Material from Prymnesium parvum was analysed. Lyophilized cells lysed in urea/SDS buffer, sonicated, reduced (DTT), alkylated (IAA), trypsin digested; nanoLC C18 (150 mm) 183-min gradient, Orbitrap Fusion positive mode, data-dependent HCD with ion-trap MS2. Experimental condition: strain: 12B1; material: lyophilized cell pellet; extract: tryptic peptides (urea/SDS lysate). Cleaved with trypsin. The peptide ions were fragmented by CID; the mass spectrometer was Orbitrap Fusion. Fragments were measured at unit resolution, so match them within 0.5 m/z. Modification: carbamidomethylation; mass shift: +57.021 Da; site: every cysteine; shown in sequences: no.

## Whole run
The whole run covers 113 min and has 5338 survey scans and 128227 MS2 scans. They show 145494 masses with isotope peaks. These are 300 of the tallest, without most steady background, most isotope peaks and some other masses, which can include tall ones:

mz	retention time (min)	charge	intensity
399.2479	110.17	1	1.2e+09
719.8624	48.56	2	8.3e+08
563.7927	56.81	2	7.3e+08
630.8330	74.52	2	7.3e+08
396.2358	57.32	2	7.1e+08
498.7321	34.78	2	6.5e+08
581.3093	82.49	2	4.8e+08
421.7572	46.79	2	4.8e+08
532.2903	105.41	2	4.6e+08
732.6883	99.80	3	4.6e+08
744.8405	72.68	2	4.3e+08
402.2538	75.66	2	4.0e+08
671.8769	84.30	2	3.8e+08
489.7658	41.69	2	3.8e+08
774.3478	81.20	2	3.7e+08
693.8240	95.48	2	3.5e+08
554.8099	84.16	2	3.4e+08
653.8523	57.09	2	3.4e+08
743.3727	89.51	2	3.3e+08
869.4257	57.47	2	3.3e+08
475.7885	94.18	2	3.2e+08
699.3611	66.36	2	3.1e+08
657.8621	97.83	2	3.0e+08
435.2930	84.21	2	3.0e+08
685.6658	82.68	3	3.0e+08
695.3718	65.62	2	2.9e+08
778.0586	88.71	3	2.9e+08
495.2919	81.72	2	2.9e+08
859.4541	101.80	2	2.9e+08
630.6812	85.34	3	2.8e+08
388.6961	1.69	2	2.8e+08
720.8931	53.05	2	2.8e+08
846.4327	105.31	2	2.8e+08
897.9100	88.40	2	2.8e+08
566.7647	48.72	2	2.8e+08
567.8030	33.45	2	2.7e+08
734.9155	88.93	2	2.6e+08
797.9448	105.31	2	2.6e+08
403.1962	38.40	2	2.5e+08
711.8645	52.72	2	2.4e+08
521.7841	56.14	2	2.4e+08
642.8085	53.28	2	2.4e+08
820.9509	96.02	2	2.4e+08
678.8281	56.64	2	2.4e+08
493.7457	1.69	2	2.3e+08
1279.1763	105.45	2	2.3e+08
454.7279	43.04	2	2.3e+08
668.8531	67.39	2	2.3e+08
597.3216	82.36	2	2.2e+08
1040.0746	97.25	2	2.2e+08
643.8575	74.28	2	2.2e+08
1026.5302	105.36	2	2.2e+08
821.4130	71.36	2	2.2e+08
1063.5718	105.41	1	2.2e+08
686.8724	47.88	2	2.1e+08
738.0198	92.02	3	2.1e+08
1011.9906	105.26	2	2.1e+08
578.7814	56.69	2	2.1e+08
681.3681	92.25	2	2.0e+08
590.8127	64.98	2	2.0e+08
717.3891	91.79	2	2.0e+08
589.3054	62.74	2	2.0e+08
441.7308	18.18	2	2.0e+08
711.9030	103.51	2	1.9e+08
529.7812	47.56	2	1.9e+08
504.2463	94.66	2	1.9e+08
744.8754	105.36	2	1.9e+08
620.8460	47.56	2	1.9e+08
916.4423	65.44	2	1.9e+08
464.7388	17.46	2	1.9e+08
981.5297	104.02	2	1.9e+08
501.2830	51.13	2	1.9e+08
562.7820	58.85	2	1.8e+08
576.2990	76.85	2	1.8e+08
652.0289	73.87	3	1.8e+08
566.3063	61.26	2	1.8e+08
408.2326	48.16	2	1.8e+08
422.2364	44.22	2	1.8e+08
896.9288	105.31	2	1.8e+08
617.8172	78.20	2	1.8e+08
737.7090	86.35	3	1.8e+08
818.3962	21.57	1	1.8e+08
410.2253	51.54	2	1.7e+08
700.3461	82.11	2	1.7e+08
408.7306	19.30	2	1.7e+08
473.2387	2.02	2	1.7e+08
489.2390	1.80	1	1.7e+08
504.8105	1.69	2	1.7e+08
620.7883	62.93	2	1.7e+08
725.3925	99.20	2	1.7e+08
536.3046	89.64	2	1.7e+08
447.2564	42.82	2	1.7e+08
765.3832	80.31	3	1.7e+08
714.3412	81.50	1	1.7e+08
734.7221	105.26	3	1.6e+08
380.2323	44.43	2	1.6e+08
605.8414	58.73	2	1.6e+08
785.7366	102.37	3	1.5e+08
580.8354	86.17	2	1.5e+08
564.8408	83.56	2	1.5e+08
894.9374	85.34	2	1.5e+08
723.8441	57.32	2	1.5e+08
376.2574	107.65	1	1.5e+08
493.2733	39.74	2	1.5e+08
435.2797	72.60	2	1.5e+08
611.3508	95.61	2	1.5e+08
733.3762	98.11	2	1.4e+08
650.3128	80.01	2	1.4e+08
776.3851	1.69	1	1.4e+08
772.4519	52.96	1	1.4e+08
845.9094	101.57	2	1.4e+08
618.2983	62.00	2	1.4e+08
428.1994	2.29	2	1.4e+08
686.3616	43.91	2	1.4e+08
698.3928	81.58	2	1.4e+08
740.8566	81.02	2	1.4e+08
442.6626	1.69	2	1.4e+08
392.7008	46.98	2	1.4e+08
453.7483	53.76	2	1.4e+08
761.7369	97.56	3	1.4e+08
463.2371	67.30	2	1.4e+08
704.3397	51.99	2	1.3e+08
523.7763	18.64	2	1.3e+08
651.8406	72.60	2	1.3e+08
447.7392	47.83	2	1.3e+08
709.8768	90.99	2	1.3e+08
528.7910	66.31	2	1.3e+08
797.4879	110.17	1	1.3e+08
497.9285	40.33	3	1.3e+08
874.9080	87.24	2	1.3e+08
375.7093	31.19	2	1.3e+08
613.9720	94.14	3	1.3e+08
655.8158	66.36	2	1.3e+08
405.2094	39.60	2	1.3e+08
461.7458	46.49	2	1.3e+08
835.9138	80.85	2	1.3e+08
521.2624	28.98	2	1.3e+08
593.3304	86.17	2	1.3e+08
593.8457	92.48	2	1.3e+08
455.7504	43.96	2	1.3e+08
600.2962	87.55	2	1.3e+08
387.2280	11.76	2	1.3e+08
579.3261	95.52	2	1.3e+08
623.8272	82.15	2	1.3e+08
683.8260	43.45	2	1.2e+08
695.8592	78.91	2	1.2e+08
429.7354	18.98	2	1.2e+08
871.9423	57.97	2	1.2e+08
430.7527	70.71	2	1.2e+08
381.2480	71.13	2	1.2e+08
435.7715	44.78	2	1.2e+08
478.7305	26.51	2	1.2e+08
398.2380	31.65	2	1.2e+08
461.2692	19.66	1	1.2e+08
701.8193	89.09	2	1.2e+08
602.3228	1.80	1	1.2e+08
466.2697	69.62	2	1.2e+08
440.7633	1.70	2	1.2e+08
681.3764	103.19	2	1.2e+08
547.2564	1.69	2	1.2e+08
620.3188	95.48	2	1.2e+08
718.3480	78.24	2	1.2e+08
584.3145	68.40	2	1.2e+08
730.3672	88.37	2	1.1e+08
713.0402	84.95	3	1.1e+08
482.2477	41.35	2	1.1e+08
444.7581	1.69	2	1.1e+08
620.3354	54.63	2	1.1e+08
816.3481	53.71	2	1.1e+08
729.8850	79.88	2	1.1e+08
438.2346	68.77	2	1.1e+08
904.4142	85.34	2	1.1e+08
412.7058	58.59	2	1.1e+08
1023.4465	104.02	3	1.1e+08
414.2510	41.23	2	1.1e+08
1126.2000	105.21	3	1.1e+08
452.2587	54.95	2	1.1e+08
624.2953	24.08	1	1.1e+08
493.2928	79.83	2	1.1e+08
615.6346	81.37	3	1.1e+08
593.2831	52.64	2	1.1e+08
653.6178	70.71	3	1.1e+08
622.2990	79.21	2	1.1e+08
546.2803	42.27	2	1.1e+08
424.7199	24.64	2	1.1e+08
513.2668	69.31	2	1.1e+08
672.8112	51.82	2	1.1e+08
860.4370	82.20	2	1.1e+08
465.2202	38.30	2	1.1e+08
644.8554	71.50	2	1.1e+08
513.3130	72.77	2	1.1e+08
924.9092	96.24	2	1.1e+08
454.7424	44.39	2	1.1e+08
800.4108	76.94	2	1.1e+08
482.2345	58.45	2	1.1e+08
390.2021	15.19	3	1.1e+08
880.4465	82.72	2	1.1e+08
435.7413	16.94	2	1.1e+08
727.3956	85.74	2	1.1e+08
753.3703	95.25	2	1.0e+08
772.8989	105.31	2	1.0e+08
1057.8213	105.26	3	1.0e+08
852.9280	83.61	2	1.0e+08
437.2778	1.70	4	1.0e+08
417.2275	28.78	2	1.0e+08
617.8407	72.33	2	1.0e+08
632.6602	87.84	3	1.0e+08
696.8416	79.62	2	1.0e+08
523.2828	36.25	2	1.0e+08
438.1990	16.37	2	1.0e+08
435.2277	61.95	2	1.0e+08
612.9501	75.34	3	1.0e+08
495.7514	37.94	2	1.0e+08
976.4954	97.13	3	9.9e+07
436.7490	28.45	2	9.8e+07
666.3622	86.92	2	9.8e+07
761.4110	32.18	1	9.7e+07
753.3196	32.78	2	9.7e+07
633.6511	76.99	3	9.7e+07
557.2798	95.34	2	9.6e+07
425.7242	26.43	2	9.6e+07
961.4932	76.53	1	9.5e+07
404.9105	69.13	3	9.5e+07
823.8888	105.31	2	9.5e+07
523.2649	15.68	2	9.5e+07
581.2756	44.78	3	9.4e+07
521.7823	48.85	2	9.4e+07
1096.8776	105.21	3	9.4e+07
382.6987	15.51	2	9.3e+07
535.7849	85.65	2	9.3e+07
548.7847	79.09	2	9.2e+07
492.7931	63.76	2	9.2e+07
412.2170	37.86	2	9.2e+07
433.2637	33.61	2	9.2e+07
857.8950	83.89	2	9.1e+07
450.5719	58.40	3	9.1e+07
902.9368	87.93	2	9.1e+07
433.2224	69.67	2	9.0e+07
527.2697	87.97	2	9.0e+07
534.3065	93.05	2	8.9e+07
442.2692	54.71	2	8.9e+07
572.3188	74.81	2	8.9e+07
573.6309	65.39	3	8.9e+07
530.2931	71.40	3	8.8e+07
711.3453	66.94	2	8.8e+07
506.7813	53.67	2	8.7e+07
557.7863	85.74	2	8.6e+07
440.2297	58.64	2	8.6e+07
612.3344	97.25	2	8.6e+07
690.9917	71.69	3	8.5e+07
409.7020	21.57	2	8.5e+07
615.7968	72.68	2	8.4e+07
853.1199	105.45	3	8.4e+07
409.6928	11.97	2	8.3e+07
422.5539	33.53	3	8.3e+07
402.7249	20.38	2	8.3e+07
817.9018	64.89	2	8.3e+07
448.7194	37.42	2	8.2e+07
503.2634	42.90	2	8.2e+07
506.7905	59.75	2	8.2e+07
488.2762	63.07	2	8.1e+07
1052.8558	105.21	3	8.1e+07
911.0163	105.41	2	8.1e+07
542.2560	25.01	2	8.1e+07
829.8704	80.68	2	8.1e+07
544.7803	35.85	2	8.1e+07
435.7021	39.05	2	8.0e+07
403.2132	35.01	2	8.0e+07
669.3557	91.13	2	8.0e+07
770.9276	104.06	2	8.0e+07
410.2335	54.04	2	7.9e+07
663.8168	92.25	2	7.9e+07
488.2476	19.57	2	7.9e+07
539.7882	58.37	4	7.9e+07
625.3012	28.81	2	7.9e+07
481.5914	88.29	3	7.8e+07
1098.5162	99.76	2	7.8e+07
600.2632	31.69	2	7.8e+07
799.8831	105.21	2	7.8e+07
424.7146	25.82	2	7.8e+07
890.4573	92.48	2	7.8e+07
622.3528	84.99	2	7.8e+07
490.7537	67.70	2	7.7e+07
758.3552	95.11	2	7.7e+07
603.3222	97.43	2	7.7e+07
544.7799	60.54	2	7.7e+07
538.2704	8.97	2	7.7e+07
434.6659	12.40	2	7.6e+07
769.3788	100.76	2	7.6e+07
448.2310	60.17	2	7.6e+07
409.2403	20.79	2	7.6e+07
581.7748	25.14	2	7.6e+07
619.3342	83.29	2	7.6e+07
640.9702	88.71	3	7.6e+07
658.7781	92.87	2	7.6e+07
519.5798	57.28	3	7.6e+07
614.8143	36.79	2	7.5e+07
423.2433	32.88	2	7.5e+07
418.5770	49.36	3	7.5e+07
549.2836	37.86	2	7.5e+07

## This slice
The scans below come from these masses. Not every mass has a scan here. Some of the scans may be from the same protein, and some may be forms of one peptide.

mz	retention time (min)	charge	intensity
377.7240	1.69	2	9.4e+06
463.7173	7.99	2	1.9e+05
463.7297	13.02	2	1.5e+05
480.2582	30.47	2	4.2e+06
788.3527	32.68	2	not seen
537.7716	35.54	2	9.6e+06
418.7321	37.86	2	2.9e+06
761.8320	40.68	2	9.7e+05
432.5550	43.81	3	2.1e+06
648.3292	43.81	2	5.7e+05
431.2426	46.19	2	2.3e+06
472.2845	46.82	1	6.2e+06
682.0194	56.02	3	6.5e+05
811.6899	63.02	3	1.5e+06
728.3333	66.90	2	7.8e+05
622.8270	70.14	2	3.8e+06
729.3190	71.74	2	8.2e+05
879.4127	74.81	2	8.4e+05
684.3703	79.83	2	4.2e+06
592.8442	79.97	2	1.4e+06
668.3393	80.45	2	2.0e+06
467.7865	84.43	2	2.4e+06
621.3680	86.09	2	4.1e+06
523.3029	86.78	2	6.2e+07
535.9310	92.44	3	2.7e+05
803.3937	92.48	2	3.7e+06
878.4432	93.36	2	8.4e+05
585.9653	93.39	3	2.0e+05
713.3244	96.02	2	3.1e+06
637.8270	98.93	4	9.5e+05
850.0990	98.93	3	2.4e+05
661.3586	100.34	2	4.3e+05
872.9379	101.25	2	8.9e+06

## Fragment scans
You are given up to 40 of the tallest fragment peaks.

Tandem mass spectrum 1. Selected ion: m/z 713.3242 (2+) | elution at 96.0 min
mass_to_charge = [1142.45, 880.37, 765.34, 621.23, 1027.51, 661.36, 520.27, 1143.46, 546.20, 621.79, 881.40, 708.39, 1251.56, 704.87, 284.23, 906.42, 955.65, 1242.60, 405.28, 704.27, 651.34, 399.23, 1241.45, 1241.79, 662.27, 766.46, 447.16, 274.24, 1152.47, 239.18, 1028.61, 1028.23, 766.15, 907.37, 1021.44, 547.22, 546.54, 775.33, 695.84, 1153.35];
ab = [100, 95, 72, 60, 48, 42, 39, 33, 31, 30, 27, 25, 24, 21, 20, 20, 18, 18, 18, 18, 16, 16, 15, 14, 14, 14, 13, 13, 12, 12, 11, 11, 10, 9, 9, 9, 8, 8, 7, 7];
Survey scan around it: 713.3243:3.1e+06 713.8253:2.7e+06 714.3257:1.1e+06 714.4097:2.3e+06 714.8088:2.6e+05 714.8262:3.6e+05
Assignment: ALVDFDGGMDMVR
Conf.: 0.99
Protein: Zeta-carotene desaturase, chloroplastic/chromoplastic (AB1Y20_017035, A0AB34IC97)
Explained peaks: 274.24 y2, 284.23 b3, 399.23 b4, 405.28 y3, 520.27 y4, 546.20 b5, 621.23 y11^2, 651.34 y5, 661.36 b6, 662.27 b6+i, 704.27 parent-H2O^2, 708.39 y6, 765.34 y7, 766.15 y7+i, 775.33 b8, 880.37 y8, 881.40 y8+i, 906.42 b9, 907.37 b9+i, 1021.44 b10, 1027.51 y9, 1142.45 y10, 1143.46 y10+i, 1152.47 b11, 1153.35 b11+i, 1241.45 y11, 1251.56 b12

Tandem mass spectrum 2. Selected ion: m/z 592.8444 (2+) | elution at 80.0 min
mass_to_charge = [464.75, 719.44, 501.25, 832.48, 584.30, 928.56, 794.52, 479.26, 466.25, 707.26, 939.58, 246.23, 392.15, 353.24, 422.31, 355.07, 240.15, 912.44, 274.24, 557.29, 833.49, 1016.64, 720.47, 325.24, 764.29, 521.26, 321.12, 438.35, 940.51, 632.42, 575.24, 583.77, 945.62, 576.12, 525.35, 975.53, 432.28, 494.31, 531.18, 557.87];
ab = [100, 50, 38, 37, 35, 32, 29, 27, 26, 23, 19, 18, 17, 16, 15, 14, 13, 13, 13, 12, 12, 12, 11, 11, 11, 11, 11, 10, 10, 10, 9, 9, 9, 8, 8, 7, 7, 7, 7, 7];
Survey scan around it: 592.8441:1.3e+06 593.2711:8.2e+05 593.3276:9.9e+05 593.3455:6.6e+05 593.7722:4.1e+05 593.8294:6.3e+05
Assignment: APALLSTVADVK
Conf.: 0.99
Protein: PX domain-containing protein (AB1Y20_012759, A0AB34IJD0)
Explained peaks: 240.15 b3, 246.23 y2, 325.24 a4, 353.24 b4, 432.28 y4, 438.35 a5, 466.25 b5, 525.35 a6, 531.18 y5, 557.29 y11^2, 584.30 parent-H2O^2, 632.42 y6, 719.44 y7, 720.47 y7+i, 832.48 y8, 833.49 y8+i, 928.56 y9-NH3, 939.58 b10, 940.51 b10+i, 945.62 y9, 1016.64 y10

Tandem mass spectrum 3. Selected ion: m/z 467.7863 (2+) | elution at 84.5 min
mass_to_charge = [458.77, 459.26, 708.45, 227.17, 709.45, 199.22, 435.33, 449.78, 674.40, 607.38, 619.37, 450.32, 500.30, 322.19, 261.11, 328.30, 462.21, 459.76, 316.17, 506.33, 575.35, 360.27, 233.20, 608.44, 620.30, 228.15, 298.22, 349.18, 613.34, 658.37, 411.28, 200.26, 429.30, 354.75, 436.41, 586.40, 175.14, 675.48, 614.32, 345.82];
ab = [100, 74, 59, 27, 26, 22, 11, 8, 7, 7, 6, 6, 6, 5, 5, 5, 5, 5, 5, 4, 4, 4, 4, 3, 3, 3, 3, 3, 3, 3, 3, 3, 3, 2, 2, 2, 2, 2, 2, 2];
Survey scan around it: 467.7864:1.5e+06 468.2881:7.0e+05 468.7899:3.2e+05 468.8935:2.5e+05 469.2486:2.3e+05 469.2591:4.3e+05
Assignment: LLTTALFR
Conf.: 0.99
Protein: Uncharacterized protein (AB1Y20_009071, A0AB34K0J5)
Explained peaks: 175.14 y1, 199.22 a2, 227.17 b2, 322.19 y2, 328.30 b3, 354.75 y6^2, 429.30 b4, 435.33 y3, 436.41 y3+i, 458.77 parent-H2O^2, 500.30 b5, 506.33 y4, 607.38 y5, 608.44 y5+i, 613.34 b6, 708.45 y6, 709.45 y6+i

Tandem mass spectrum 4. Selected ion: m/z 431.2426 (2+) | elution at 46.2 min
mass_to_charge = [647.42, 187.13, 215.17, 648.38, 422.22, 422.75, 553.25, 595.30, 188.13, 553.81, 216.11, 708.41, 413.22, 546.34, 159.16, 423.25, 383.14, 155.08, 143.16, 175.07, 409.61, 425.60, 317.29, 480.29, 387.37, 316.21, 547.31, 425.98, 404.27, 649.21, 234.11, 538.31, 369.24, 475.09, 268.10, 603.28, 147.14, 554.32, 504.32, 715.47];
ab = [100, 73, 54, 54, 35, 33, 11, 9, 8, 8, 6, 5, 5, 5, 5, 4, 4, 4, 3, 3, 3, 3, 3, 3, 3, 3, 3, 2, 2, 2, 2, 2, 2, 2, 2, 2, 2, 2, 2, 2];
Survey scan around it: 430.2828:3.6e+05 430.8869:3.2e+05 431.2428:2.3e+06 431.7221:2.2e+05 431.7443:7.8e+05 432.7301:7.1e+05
Assignment: TITAWAAK
Conf.: 0.95
Protein: Enoyl reductase (ER) domain-containing protein (AB1Y20_001102, A0AB34KB08)
Explained peaks: 147.14 y1, 159.16 immonium W, 187.13 a2, 215.17 b2, 316.21 b3, 387.37 b4, 422.22 parent-H2O^2, 546.34 y5, 647.42 y6, 648.38 y6+i

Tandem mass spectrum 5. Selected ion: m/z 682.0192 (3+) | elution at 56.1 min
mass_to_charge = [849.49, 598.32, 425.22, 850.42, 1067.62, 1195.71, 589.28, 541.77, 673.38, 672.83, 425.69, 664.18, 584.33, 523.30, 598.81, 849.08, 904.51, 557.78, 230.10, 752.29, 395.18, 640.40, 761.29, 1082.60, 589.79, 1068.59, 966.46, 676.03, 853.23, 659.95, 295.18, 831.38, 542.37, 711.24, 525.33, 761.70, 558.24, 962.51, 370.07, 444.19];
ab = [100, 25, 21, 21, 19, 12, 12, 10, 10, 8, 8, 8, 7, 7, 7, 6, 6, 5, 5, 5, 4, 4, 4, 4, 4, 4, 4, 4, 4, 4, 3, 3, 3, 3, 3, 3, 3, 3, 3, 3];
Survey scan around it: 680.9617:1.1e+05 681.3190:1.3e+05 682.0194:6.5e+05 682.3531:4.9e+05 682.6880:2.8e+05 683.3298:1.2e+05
Assignment: TKPNAANTAAAALPGATGAGYR
Conf.: 0.90
Protein: Uncharacterized protein (AB1Y20_022241, A0AB34JFR7)
Explained peaks: 230.10 b2, 395.18 y3, 425.22 y9^2, 523.30 y5, 541.77 b12^2, 589.28 b13-H2O^2, 598.32 b13^2, 752.29 y8, 761.70 b17^2, 831.38 y9-H2O, 849.49 y9, 850.42 y9+i, 962.51 y10, 1082.60 b12, 1195.71 b13

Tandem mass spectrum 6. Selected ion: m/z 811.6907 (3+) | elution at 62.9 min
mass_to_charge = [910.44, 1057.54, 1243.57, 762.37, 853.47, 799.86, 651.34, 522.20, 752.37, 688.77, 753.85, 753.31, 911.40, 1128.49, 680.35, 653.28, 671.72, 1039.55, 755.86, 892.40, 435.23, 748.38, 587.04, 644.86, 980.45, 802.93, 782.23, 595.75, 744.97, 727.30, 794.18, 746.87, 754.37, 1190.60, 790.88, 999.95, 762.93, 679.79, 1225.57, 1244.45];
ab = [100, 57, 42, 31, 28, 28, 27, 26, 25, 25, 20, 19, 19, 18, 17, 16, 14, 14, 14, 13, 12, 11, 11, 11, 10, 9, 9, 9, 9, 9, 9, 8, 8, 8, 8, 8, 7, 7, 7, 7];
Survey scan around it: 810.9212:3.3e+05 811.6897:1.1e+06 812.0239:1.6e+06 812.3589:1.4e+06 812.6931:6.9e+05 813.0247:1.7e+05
Assignment: WHQDNQNGPIDAFGTTESSSNK
Conf.: 0.99
Protein: Phytanoyl-CoA dioxygenase (AB1Y20_022965, A0AB34JEU7)
Explained peaks: 435.23 y4, 522.20 y5, 595.75 b10^2, 651.34 y6, 653.28 b11^2 or a5, 679.79 b12-H2O^2, 688.77 b12^2, 727.30 y14^2, 746.87 y15-H2O^2, 752.37 y7, 755.86 y15^2, 762.37 b13^2, 790.88 b14^2, 853.47 y8, 910.44 y9, 911.40 y9+i, 980.45 b8, 999.95 b18^2, 1039.55 y10-H2O, 1057.54 y10, 1128.49 y11, 1190.60 b10, 1225.57 y12-H2O, 1243.57 y12, 1244.45 y12+i

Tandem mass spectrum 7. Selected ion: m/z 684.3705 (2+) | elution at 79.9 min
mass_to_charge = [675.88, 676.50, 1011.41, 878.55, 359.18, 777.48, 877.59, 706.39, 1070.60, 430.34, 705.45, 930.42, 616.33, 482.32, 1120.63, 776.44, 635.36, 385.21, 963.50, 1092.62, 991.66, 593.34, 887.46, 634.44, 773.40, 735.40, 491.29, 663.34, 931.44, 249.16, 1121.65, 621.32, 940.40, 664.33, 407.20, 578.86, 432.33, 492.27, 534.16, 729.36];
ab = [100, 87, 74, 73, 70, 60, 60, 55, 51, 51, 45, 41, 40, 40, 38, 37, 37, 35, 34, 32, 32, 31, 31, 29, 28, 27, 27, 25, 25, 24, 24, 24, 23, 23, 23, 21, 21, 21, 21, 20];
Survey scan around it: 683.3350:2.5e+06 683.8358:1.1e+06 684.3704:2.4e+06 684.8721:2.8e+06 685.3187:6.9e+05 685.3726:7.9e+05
Assignment: FTELTAATTALTK
Conf.: 0.99
Protein: Uncharacterized protein (AB1Y20_012626, A0AB34IJ75)
Explained peaks: 249.16 b2, 432.33 y4, 491.29 b4, 634.44 y6, 663.34 b6, 705.45 y7, 776.44 y8, 877.59 y9, 1120.63 b11, 1121.65 b11+i

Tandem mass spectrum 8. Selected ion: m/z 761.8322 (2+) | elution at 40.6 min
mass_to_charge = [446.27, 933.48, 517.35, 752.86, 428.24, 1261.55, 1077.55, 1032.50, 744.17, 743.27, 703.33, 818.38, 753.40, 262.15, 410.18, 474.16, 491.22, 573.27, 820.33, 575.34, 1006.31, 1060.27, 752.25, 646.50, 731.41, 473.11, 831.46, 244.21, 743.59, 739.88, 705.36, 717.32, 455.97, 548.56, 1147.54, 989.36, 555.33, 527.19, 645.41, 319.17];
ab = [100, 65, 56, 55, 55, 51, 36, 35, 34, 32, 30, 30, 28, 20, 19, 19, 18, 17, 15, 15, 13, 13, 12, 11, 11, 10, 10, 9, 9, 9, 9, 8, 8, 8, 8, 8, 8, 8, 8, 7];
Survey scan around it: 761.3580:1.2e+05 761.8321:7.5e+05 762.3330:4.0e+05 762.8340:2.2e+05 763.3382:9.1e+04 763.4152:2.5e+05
Assignment: FNGGDVDDGEAPTTK
Conf.: 0.99
Protein: Uncharacterized protein (AB1Y20_009071, A0AB34K0J5)
Explained peaks: 244.21 b2-H2O, 262.15 b2, 319.17 b3, 410.18 y8^2, 428.24 y4-H2O, 446.27 y4, 473.11 b5-H2O, 474.16 b5-NH3, 491.22 b5, 517.35 y5, 573.27 b6-NH3, 646.50 y6, 703.33 y7, 705.36 b7, 752.86 parent-H2O^2, 818.38 y8, 820.33 b8, 933.48 y9, 989.36 b10-NH3, 1006.31 b10, 1032.50 y10, 1077.55 b11, 1147.54 y11, 1261.55 y13

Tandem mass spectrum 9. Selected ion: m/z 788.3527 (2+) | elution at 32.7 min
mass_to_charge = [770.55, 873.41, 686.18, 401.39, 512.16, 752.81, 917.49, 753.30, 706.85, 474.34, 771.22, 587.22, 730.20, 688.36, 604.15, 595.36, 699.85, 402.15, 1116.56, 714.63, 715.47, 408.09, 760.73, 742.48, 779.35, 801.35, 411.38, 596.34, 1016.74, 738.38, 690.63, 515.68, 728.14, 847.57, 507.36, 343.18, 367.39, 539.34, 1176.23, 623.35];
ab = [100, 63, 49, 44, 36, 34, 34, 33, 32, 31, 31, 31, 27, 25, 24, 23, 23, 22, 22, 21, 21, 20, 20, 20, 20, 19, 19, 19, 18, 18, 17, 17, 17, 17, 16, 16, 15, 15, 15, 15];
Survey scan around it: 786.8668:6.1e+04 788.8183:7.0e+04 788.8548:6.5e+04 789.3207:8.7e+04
Assignment: AQAECVAASTGEPER
Conf.: 0.99
Protein: Thioredoxin domain-containing protein (AB1Y20_017896, A0AB34JQP1)
Explained peaks: 401.39 y3, 587.22 y5, 688.36 y6, 730.20 b7, 752.81 y14^2, 779.35 parent-H2O^2, 801.35 b8, 917.49 y9, 1016.74 y10

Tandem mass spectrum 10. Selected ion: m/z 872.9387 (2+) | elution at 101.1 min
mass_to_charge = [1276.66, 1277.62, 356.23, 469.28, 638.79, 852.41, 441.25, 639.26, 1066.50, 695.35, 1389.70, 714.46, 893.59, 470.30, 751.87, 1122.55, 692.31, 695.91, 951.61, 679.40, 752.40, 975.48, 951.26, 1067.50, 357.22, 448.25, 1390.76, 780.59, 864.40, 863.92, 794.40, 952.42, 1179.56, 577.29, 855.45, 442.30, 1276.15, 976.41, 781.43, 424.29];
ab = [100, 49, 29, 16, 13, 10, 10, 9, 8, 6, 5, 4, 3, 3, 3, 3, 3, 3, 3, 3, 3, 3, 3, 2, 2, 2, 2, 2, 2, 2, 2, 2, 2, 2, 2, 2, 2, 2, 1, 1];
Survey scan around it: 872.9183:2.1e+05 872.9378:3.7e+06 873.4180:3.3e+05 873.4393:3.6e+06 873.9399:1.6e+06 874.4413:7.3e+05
Assignment: IELLPLDVCDESSVR
Conf.: 0.99
Protein: Protochlorophyllide reductase (AB1Y20_013584, A0AB34IG08)
Explained peaks: 356.23 b3, 357.22 b3+i, 441.25 a4, 448.25 y4, 469.28 b4, 470.30 b4+i, 577.29 y5, 638.79 y11^2, 679.40 b6, 692.31 y6, 695.35 y12^2, 751.87 y13^2, 794.40 b7, 852.41 y7, 893.59 b8, 1066.50 y9, 1067.50 y9+i, 1179.56 y10, 1276.66 y11, 1277.62 y11+i, 1389.70 y12, 1390.76 y12+i

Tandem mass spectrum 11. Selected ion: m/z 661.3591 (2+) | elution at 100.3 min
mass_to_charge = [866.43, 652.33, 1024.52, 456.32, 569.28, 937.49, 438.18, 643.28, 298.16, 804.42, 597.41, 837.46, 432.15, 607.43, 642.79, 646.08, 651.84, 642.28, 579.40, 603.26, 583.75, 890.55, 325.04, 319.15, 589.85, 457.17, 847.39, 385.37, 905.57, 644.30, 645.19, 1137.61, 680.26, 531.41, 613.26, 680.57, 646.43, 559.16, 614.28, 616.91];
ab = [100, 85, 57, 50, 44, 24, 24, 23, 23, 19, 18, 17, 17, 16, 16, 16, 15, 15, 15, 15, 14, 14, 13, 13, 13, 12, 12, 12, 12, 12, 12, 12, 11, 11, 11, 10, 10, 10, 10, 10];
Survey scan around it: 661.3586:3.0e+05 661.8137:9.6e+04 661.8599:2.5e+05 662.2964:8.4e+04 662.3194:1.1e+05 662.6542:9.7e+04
Assignment: ALLSAWTM(+15.99)LTAK
Conf.: 0.99
Protein: Protochlorophyllide reductase (AB1Y20_013584, A0AB34IG08)
Explained peaks: 298.16 b3, 319.15 y3, 385.37 b4, 432.15 y4, 438.18 b5-H2O, 456.32 b5, 457.17 b5+i, 569.28 y10^2, 579.40 y5, 642.28 b6, 652.33 parent-H2O^2, 680.26 y6, 866.43 y7, 890.55 b8, 937.49 y8, 1024.52 y9, 1137.61 y10

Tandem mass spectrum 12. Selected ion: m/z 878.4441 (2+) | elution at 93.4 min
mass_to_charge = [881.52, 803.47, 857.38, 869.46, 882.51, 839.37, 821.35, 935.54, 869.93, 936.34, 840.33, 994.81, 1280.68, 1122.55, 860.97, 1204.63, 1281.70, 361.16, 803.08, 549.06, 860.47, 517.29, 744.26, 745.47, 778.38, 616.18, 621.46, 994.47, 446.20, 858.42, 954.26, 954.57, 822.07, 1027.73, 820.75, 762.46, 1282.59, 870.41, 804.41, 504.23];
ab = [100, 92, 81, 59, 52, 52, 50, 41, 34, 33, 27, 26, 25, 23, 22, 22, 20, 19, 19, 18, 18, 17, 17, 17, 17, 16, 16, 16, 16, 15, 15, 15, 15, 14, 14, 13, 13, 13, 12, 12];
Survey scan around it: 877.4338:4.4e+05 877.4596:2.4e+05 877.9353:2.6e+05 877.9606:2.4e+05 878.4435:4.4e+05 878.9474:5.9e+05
Assignment: ATSTDGTQIPYFIVSR
Conf.: 0.90
Protein: Prolyl endopeptidase (AB1Y20_001185, A0AB34KAI9)
Explained peaks: 361.16 b4 or y3, 616.18 b7-H2O, 621.46 y5, 744.26 b8-H2O, 762.46 b8, 857.38 b9-H2O, 858.42 b9-H2O+i, 869.46 parent-H2O^2, 881.52 y7, 882.51 y7+i, 994.47 y8, 1122.55 y9, 1280.68 y11, 1281.70 y11+i, 1282.59 b12

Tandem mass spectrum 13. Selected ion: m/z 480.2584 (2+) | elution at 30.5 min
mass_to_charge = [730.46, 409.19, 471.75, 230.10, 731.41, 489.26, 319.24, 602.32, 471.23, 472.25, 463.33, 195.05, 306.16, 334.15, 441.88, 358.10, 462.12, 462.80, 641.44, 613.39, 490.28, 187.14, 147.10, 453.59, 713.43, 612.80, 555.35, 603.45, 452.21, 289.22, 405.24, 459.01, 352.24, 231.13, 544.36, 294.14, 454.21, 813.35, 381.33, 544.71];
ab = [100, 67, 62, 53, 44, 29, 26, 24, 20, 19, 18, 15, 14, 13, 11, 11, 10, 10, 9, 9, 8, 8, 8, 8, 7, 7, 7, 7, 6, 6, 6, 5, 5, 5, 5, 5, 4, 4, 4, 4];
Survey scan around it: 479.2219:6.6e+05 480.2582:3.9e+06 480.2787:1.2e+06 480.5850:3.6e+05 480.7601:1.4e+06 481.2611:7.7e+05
Assignment: TQQLGIGDK
Conf.: 0.99
Protein: Zeta-carotene desaturase, chloroplastic/chromoplastic (AB1Y20_017035, A0AB34IC97)
Explained peaks: 147.10 y1, 230.10 b2, 319.24 y3, 358.10 b3, 454.21 b4-NH3, 489.26 y5, 490.28 y5+i, 602.32 y6, 603.45 y6+i, 613.39 a6, 641.44 b6, 713.43 y7-NH3, 730.46 y7, 731.41 y7+i, 813.35 b8

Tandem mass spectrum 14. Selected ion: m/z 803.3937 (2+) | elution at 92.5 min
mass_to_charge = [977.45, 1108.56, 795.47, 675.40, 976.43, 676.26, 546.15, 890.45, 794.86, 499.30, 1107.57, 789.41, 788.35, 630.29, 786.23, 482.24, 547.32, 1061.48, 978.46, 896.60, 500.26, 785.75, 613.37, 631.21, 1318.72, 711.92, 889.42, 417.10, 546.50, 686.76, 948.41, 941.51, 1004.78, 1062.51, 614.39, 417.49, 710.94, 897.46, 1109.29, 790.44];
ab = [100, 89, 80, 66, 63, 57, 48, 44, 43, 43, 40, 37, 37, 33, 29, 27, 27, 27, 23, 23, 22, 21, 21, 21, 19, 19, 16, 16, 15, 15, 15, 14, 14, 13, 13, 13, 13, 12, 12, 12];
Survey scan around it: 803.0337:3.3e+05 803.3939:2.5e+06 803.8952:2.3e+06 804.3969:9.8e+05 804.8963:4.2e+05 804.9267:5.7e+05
Assignment: ALSNLMSTLEEQNR
Conf.: 0.99
Protein: S1 motif domain-containing protein (AB1Y20_001434, A0AB34KBN9)
Explained peaks: 417.10 y3, 482.24 b5-NH3, 499.30 b5, 546.15 y4, 613.37 b6-NH3, 630.29 b6, 675.40 y5, 788.35 y6, 889.42 y7, 976.43 y8, 1107.57 y9

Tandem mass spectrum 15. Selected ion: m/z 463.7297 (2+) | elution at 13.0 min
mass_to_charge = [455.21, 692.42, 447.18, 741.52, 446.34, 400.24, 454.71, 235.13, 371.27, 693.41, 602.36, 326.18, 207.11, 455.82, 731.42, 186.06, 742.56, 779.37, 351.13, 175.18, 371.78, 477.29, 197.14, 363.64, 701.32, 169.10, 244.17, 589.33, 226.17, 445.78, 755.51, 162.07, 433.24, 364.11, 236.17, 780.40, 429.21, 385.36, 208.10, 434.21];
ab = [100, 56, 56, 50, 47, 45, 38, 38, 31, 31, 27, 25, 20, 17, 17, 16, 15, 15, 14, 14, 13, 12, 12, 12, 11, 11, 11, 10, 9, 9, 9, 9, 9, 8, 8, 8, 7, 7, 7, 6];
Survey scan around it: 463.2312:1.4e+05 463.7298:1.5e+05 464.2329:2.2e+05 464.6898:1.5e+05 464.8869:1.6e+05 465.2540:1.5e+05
Assignment: FSGSTVNSK
Conf.: 0.99
Protein: Amine oxidase (AB1Y20_006570, A0AB34J111)
Explained peaks: 207.11 a2, 235.13 b2, 429.21 y4-H2O, 447.18 y4, 455.21 parent-H2O^2, 692.42 y7, 779.37 y8, 780.40 b8

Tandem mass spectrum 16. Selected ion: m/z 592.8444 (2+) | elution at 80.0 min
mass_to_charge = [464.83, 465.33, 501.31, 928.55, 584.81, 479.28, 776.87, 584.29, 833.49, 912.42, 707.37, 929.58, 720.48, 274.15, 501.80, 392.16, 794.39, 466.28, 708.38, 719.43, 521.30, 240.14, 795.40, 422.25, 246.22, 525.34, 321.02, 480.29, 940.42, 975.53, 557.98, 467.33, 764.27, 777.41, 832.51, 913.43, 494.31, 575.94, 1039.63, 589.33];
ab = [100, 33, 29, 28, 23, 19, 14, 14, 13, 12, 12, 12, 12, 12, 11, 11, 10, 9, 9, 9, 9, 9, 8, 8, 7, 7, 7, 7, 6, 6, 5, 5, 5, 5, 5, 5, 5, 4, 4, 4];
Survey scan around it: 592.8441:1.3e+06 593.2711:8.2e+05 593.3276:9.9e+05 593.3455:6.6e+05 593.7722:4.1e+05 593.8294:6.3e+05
The same precursor as scan 2 and at about the same time. Recurring here: that scan's b3, y2, y7 and y8.
Assignment: APALLSTVADVK
Conf.: 0.90
Protein: PX domain-containing protein (AB1Y20_012759, A0AB34IJD0)
Explained peaks: 240.14 b3, 246.22 y2, 525.34 a6, 719.43 y7, 832.51 y8, 928.55 y9-NH3, 929.58 y9-NH3+i

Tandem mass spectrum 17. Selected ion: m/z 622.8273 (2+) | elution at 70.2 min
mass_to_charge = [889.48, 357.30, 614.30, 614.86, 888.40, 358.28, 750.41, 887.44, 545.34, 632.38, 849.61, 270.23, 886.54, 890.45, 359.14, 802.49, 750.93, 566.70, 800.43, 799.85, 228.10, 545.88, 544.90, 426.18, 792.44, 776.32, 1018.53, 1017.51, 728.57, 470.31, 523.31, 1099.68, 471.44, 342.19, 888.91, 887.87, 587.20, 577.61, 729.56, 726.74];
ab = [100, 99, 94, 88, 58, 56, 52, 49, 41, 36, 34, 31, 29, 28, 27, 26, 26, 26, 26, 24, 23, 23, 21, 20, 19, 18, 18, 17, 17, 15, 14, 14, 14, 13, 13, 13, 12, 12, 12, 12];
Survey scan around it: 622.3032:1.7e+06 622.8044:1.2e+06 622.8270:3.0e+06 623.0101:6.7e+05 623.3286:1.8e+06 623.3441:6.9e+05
Assignment: GVAMGTEEIPIK
Conf.: 0.99
Protein: S1 motif domain-containing protein (AB1Y20_001434, A0AB34KBN9)
Explained peaks: 228.10 b3, 342.19 b4-NH3, 357.30 y3, 359.14 b4, 470.31 y4, 544.90 y10^2, 614.30 parent-H2O^2, 886.54 y8, 888.40 b9, 1017.51 y9

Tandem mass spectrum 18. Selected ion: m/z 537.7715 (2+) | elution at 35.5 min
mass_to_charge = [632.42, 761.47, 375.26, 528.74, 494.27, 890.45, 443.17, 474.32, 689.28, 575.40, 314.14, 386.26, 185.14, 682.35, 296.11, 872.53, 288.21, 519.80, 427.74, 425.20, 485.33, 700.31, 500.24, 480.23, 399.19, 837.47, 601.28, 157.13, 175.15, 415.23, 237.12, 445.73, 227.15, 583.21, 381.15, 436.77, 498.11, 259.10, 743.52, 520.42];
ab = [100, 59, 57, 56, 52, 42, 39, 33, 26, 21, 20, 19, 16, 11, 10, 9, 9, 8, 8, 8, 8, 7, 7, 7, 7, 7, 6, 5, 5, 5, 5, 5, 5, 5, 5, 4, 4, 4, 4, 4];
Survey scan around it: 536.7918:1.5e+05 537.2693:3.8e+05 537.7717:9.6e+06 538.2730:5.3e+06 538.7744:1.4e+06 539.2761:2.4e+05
Assignment: SPEEGTVSIR
Conf.: 0.99
Protein: Protochlorophyllide reductase (AB1Y20_013584, A0AB34IG08)
Explained peaks: 175.15 y1, 185.14 b2, 288.21 y2, 296.11 b3-H2O, 314.14 b3, 375.26 y3, 381.15 y7^2, 415.23 a4, 425.20 b4-H2O, 436.77 y8-H2O^2, 443.17 b4, 445.73 y8^2, 474.32 y4, 494.27 y9^2, 500.24 b5, 528.74 parent-H2O^2, 575.40 y5, 583.21 b6-H2O, 601.28 b6, 632.42 y6, 682.35 b7-H2O, 700.31 b7, 743.52 y7-H2O, 761.47 y7, 872.53 y8-H2O or a9, 890.45 y8

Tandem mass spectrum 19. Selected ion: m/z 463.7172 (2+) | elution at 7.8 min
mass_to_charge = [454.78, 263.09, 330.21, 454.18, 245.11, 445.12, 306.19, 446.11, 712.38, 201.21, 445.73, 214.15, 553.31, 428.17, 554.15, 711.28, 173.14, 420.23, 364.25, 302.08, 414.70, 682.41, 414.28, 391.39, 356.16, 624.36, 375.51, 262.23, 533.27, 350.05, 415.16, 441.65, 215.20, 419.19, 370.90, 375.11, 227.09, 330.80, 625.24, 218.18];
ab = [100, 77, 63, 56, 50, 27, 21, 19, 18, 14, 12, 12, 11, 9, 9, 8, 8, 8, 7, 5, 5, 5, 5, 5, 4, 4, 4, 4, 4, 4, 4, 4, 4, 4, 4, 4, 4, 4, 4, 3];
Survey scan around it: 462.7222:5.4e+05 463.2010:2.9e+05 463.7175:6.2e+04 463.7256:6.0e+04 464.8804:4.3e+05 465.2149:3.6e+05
Assignment: unidentified

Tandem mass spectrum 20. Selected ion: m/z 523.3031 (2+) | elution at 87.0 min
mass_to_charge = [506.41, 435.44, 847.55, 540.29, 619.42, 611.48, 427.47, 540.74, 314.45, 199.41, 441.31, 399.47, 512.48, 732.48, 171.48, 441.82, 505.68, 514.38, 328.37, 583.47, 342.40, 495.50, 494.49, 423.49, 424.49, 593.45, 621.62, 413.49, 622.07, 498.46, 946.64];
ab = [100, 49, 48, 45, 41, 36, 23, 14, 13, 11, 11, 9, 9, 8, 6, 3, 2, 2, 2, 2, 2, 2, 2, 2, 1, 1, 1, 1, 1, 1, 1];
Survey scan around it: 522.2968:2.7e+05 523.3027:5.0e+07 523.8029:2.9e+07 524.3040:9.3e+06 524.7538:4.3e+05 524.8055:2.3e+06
Assignment: none found

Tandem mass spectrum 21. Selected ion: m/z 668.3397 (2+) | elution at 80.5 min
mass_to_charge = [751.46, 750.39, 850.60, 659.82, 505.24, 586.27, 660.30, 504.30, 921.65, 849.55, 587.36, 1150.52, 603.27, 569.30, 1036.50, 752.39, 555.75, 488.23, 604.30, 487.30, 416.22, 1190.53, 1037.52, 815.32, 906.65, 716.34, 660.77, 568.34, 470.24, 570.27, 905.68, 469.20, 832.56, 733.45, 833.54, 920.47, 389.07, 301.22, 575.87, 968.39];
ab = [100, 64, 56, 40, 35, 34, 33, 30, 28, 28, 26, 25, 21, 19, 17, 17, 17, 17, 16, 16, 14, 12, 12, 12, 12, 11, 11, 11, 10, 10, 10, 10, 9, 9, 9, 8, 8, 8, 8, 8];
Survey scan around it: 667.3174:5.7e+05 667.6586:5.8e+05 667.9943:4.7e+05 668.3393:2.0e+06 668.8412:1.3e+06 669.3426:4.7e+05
Assignment: VSNDAVFVDLEK
Conf.: 0.99
Protein: Phytanoyl-CoA dioxygenase (AB1Y20_022965, A0AB34JEU7)
Explained peaks: 301.22 b3, 416.22 b4, 469.20 b5-H2O, 470.24 b5-NH3, 487.30 b5 or y4-NH3, 504.30 y4, 568.34 b6-H2O, 569.30 b6-NH3, 586.27 b6, 603.27 y5, 659.82 parent-H2O^2, 660.30 parent-NH3^2, 716.34 b7-NH3, 733.45 b7 or y6-NH3, 750.39 y6, 832.56 b8 or y7-NH3, 849.55 y7, 920.47 y8

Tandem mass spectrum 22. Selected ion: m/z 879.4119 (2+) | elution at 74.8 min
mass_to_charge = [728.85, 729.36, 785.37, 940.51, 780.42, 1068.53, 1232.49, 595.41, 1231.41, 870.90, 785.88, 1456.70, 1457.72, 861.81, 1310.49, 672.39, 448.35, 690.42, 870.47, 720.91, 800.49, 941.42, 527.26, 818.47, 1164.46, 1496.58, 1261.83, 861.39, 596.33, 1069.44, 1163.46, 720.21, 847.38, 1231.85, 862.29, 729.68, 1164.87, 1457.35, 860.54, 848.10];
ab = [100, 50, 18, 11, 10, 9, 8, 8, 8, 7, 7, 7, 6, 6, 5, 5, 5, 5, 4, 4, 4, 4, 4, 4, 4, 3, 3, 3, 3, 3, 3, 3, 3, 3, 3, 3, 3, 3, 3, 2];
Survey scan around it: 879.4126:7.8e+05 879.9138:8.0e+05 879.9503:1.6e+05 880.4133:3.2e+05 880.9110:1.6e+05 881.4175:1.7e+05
Assignment: TSLPQYQCGQFSVSR
Conf.: 0.99
Protein: PX domain-containing protein (AB1Y20_012759, A0AB34IJD0)
Explained peaks: 448.35 y4, 527.26 b5, 595.41 y5, 596.33 y5+i, 672.39 b6-H2O, 690.42 b6, 728.85 y12^2, 780.42 y7, 785.37 y13^2, 800.49 b7-H2O, 818.47 b7, 870.47 parent-H2O^2, 940.51 y8, 941.42 y8+i, 1068.53 y9, 1069.44 y9+i, 1163.46 b10, 1310.49 b11, 1456.70 y12, 1496.58 b13

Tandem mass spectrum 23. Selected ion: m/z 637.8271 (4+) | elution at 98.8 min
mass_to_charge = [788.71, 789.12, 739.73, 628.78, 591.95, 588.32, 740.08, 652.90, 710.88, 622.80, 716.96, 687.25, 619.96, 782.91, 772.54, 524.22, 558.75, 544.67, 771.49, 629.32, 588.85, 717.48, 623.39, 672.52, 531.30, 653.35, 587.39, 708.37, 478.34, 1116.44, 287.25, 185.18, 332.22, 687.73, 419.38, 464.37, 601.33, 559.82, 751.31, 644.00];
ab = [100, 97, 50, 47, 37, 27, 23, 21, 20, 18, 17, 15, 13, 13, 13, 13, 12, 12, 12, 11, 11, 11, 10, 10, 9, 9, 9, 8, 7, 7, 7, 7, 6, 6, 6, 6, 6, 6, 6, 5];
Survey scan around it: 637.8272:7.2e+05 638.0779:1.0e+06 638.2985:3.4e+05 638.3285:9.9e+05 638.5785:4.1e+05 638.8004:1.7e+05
Assignment: ALFSDMGSHGLQEGAPLVHPLFPK
Conf.: 0.90
Protein: Phytanoyl-CoA dioxygenase (AB1Y20_022965, A0AB34JEU7)
Explained peaks: 185.18 b2, 332.22 b3, 478.34 y13^3, 524.22 y9^2, 558.75 b11^2, 588.32 y11^2, 601.33 y5, 622.80 b12^2, 628.78 y18^3, 652.90 y12^2, 672.52 y19^3, 687.25 b13^2, 710.88 y20^3, 716.96 y13^2, 739.73 y21^3, 751.31 b15^2, 788.71 y22^3, 1116.44 b11

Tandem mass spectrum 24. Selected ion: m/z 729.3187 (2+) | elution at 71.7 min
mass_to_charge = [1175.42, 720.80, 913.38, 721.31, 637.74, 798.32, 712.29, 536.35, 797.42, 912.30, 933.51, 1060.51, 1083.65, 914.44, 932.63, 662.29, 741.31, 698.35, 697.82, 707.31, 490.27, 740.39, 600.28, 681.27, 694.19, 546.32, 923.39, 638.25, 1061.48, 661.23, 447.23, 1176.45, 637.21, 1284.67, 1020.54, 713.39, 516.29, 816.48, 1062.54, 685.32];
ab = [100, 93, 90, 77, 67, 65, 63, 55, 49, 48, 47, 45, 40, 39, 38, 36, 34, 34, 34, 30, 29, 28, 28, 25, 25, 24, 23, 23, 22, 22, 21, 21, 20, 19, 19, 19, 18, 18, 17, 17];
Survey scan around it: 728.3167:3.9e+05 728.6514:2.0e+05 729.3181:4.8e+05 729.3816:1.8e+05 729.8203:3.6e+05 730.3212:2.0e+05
Relative to scan 1, this peptide measures about 31.99 Da heavier. The peaks in common include scan 1's b5 and b6. Moved by the same mass: that scan's y6 to 740.39, y7 to 797.42, y8 to 912.30.
Assignment: ALVDFDGGM(+15.99)DM(+15.99)VR
Conf.: 0.99
Protein: Zeta-carotene desaturase, chloroplastic/chromoplastic (AB1Y20_017035, A0AB34IC97)
Explained peaks: 536.35 y4, 546.32 b5, 637.74 y11^2, 661.23 b6, 694.19 y12^2, 720.80 parent-H2O^2, 740.39 y6, 797.42 y7, 912.30 y8

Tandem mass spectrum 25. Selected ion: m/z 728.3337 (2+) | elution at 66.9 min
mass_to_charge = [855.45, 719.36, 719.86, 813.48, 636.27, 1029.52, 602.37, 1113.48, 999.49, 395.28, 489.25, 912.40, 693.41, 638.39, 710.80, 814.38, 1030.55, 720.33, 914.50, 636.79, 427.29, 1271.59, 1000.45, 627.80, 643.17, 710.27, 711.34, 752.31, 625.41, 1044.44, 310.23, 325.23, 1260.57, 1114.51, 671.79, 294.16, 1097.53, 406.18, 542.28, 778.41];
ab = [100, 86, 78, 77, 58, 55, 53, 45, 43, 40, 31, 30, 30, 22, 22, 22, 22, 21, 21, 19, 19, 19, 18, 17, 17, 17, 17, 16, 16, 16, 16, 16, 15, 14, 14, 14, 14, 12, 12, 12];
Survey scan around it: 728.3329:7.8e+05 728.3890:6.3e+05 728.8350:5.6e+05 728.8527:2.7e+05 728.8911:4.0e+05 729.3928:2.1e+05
Assignment: LASANSCNGWTFK
Conf.: 0.99
Protein: Amine oxidase (AB1Y20_006570, A0AB34J111)
Explained peaks: 294.16 y2, 325.23 b4-H2O, 395.28 y3, 636.27 y11^2, 638.39 y5, 671.79 y12^2, 719.36 parent-H2O^2, 752.31 y6, 912.40 y7, 999.49 y8, 1000.45 y8+i, 1044.44 b10-NH3, 1113.48 y9, 1114.51 y9+i, 1271.59 y11

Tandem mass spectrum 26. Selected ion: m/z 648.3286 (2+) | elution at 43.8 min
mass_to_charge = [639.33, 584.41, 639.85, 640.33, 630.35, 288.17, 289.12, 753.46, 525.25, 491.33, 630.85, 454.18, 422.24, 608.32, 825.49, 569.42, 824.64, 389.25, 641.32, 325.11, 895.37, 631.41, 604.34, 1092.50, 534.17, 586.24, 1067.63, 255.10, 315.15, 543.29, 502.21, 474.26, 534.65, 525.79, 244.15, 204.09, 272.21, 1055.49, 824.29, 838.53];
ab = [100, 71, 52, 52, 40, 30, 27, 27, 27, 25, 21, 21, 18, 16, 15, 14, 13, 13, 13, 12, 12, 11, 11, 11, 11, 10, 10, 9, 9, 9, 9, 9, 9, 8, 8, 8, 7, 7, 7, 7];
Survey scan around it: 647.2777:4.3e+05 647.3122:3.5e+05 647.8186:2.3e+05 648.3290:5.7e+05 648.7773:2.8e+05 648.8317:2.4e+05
Assignment: EVNEAIADLHGK
Conf.: 0.99
Protein: Enoyl reductase (ER) domain-containing protein (AB1Y20_001102, A0AB34KB08)
Explained peaks: 204.09 y2, 315.15 a3, 325.11 b3-H2O, 454.18 y4 or b4-H2O, 525.25 b5-H2O, 534.17 y10^2, 543.29 b5, 569.42 y5, 639.33 parent-H2O^2, 753.46 y7, 824.64 y8, 825.49 b8-NH3, 1067.63 y10, 1092.50 b10

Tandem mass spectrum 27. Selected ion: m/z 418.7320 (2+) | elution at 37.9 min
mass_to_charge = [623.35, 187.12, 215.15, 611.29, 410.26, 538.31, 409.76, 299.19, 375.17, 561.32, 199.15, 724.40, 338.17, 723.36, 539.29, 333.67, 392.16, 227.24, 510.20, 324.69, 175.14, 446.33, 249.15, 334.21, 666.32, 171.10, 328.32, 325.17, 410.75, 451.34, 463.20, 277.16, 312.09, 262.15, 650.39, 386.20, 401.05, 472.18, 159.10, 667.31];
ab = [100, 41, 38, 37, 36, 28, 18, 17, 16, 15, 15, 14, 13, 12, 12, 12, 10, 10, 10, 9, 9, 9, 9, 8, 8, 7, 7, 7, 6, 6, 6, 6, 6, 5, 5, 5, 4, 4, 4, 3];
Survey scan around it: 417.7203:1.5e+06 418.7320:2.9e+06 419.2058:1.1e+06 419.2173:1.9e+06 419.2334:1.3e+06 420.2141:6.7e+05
Assignment: LGQSLYR
Conf.: 0.99
Protein: Zeta-carotene desaturase, chloroplastic/chromoplastic (AB1Y20_017035, A0AB34IC97)
Explained peaks: 171.10 b2, 175.14 y1, 299.19 b3, 324.69 y5-H2O^2, 333.67 y5^2, 338.17 y2, 386.20 b4, 409.76 parent-H2O^2, 451.34 y3, 538.31 y4, 539.29 y4+i, 666.32 y5, 667.31 y5+i, 723.36 y6

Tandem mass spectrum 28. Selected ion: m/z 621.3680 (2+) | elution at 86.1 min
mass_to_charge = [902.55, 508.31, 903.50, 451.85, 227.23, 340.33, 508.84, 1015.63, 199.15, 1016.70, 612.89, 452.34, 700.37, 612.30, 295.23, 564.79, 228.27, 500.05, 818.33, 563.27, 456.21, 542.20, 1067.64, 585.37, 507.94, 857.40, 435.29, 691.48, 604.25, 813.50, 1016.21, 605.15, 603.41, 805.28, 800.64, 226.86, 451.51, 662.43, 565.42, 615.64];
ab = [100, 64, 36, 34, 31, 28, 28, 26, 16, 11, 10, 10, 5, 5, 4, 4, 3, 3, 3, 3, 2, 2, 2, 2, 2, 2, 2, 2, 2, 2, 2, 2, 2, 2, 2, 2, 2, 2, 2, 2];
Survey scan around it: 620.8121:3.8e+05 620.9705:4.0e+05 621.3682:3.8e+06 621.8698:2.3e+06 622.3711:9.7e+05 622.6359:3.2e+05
Assignment: IILPNQQFLR
Conf.: 0.99
Protein: Amine oxidase (AB1Y20_006570, A0AB34J111)
Explained peaks: 199.15 a2, 227.23 b2, 340.33 b3, 435.29 y3, 451.85 y7^2, 508.31 y8^2, 563.27 y4, 564.79 y9^2, 612.30 parent-H2O^2, 662.43 b6-NH3, 902.55 y7, 903.50 y7+i, 1015.63 y8, 1067.64 b9

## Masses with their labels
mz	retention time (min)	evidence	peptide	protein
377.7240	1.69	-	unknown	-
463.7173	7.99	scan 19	unknown	-
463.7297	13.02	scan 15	FSGSTVNSK	Amine oxidase (A0AB34J111)
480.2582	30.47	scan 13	TQQLGIGDK	Zeta-carotene desaturase, chloroplastic/chromoplastic (A0AB34IC97)
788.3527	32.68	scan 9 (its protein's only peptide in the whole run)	AQAECVAASTGEPER	Thioredoxin domain-containing protein (A0AB34JQP1) (rests on one peptide)
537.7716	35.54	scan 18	SPEEGTVSIR	Protochlorophyllide reductase (A0AB34IG08)
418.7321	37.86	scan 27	LGQSLYR	Zeta-carotene desaturase, chloroplastic/chromoplastic (A0AB34IC97)
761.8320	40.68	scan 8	FNGGDVDDGEAPTTK	Uncharacterized protein (A0AB34K0J5)
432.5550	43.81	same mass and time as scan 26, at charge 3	EVNEAIADLHGK	Enoyl reductase (ER) domain-containing protein (A0AB34KB08)
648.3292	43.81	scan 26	EVNEAIADLHGK	Enoyl reductase (ER) domain-containing protein (A0AB34KB08)
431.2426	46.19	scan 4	TITAWAAK	Enoyl reductase (ER) domain-containing protein (A0AB34KB08)
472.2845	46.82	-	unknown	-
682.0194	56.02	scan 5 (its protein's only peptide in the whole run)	TKPNAANTAAAALPGATGAGYR	Uncharacterized protein (A0AB34JFR7) (rests on one peptide)
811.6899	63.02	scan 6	WHQDNQNGPIDAFGTTESSSNK	Phytanoyl-CoA dioxygenase (A0AB34JEU7)
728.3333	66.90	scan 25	LASANSCNGWTFK	Amine oxidase (A0AB34J111)
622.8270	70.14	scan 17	GVAMGTEEIPIK	S1 motif domain-containing protein (A0AB34KBN9)
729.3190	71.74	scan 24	ALVDFDGGM(+15.99)DM(+15.99)VR	Zeta-carotene desaturase, chloroplastic/chromoplastic (A0AB34IC97)
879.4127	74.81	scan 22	TSLPQYQCGQFSVSR	PX domain-containing protein (A0AB34IJD0)
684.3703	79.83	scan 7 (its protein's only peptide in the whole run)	FTELTAATTALTK	Uncharacterized protein (A0AB34IJ75) (rests on one peptide)
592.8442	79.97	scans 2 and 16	APALLSTVADVK	PX domain-containing protein (A0AB34IJD0)
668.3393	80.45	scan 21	VSNDAVFVDLEK	Phytanoyl-CoA dioxygenase (A0AB34JEU7)
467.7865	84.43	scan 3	LLTTALFR	Uncharacterized protein (A0AB34K0J5)
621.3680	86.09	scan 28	IILPNQQFLR	Amine oxidase (A0AB34J111)
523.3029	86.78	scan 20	unknown	-
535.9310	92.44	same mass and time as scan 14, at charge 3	ALSNLMSTLEEQNR	S1 motif domain-containing protein (A0AB34KBN9)
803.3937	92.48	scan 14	ALSNLMSTLEEQNR	S1 motif domain-containing protein (A0AB34KBN9)
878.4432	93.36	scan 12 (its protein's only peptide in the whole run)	ATSTDGTQIPYFIVSR	Prolyl endopeptidase (A0AB34KAI9) (rests on one peptide)
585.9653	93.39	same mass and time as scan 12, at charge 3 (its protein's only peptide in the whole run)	ATSTDGTQIPYFIVSR	Prolyl endopeptidase (A0AB34KAI9) (rests on one peptide)
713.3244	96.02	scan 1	ALVDFDGGMDMVR	Zeta-carotene desaturase, chloroplastic/chromoplastic (A0AB34IC97)
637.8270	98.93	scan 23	ALFSDMGSHGLQEGAPLVHPLFPK	Phytanoyl-CoA dioxygenase (A0AB34JEU7)
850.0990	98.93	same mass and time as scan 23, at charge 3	ALFSDMGSHGLQEGAPLVHPLFPK	Phytanoyl-CoA dioxygenase (A0AB34JEU7)
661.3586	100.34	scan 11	ALLSAWTM(+15.99)LTAK	Protochlorophyllide reductase (A0AB34IG08)
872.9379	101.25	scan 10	IELLPLDVCDESSVR	Protochlorophyllide reductase (A0AB34IG08)

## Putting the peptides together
- Scans 1, 13, 24 and 27: 3 peptides of Zeta-carotene desaturase, chloroplastic/chromoplastic (AB1Y20_017035, A0AB34IC97). These scans cover residues 185-193, 208-220 and 493-499 of its 569 residues.
- Scans 2, 16 and 22: 2 peptides of PX domain-containing protein (AB1Y20_012759, A0AB34IJD0). These scans cover residues 134-148 and 243-254 of its 507 residues.
- Scans 3 and 8: 2 peptides of Uncharacterized protein (AB1Y20_009071, A0AB34K0J5). These scans cover residues 136-158 of its 403 residues.
- Scans 4 and 26: 2 peptides of Enoyl reductase (ER) domain-containing protein (AB1Y20_001102, A0AB34KB08). These scans cover residues 38-45 and 356-367 of its 378 residues.
- Scans 6, 21 and 23: 3 peptides of Phytanoyl-CoA dioxygenase (AB1Y20_022965, A0AB34JEU7). These scans cover residues 177-198, 231-242 and 305-328 of its 383 residues.
- Scans 10, 11 and 18: 3 peptides of Protochlorophyllide reductase (AB1Y20_013584, A0AB34IG08). These scans cover residues 43-57, 179-190 and 218-227 of its 266 residues.
- Scans 14 and 17: 2 peptides of S1 motif domain-containing protein (AB1Y20_001434, A0AB34KBN9). These scans cover residues 237-248 and 307-320 of its 340 residues.
- Scans 15, 25 and 28: 3 peptides of Amine oxidase (AB1Y20_006570, A0AB34J111). These scans cover residues 199-207, 382-391 and 412-424 of its 467 residues.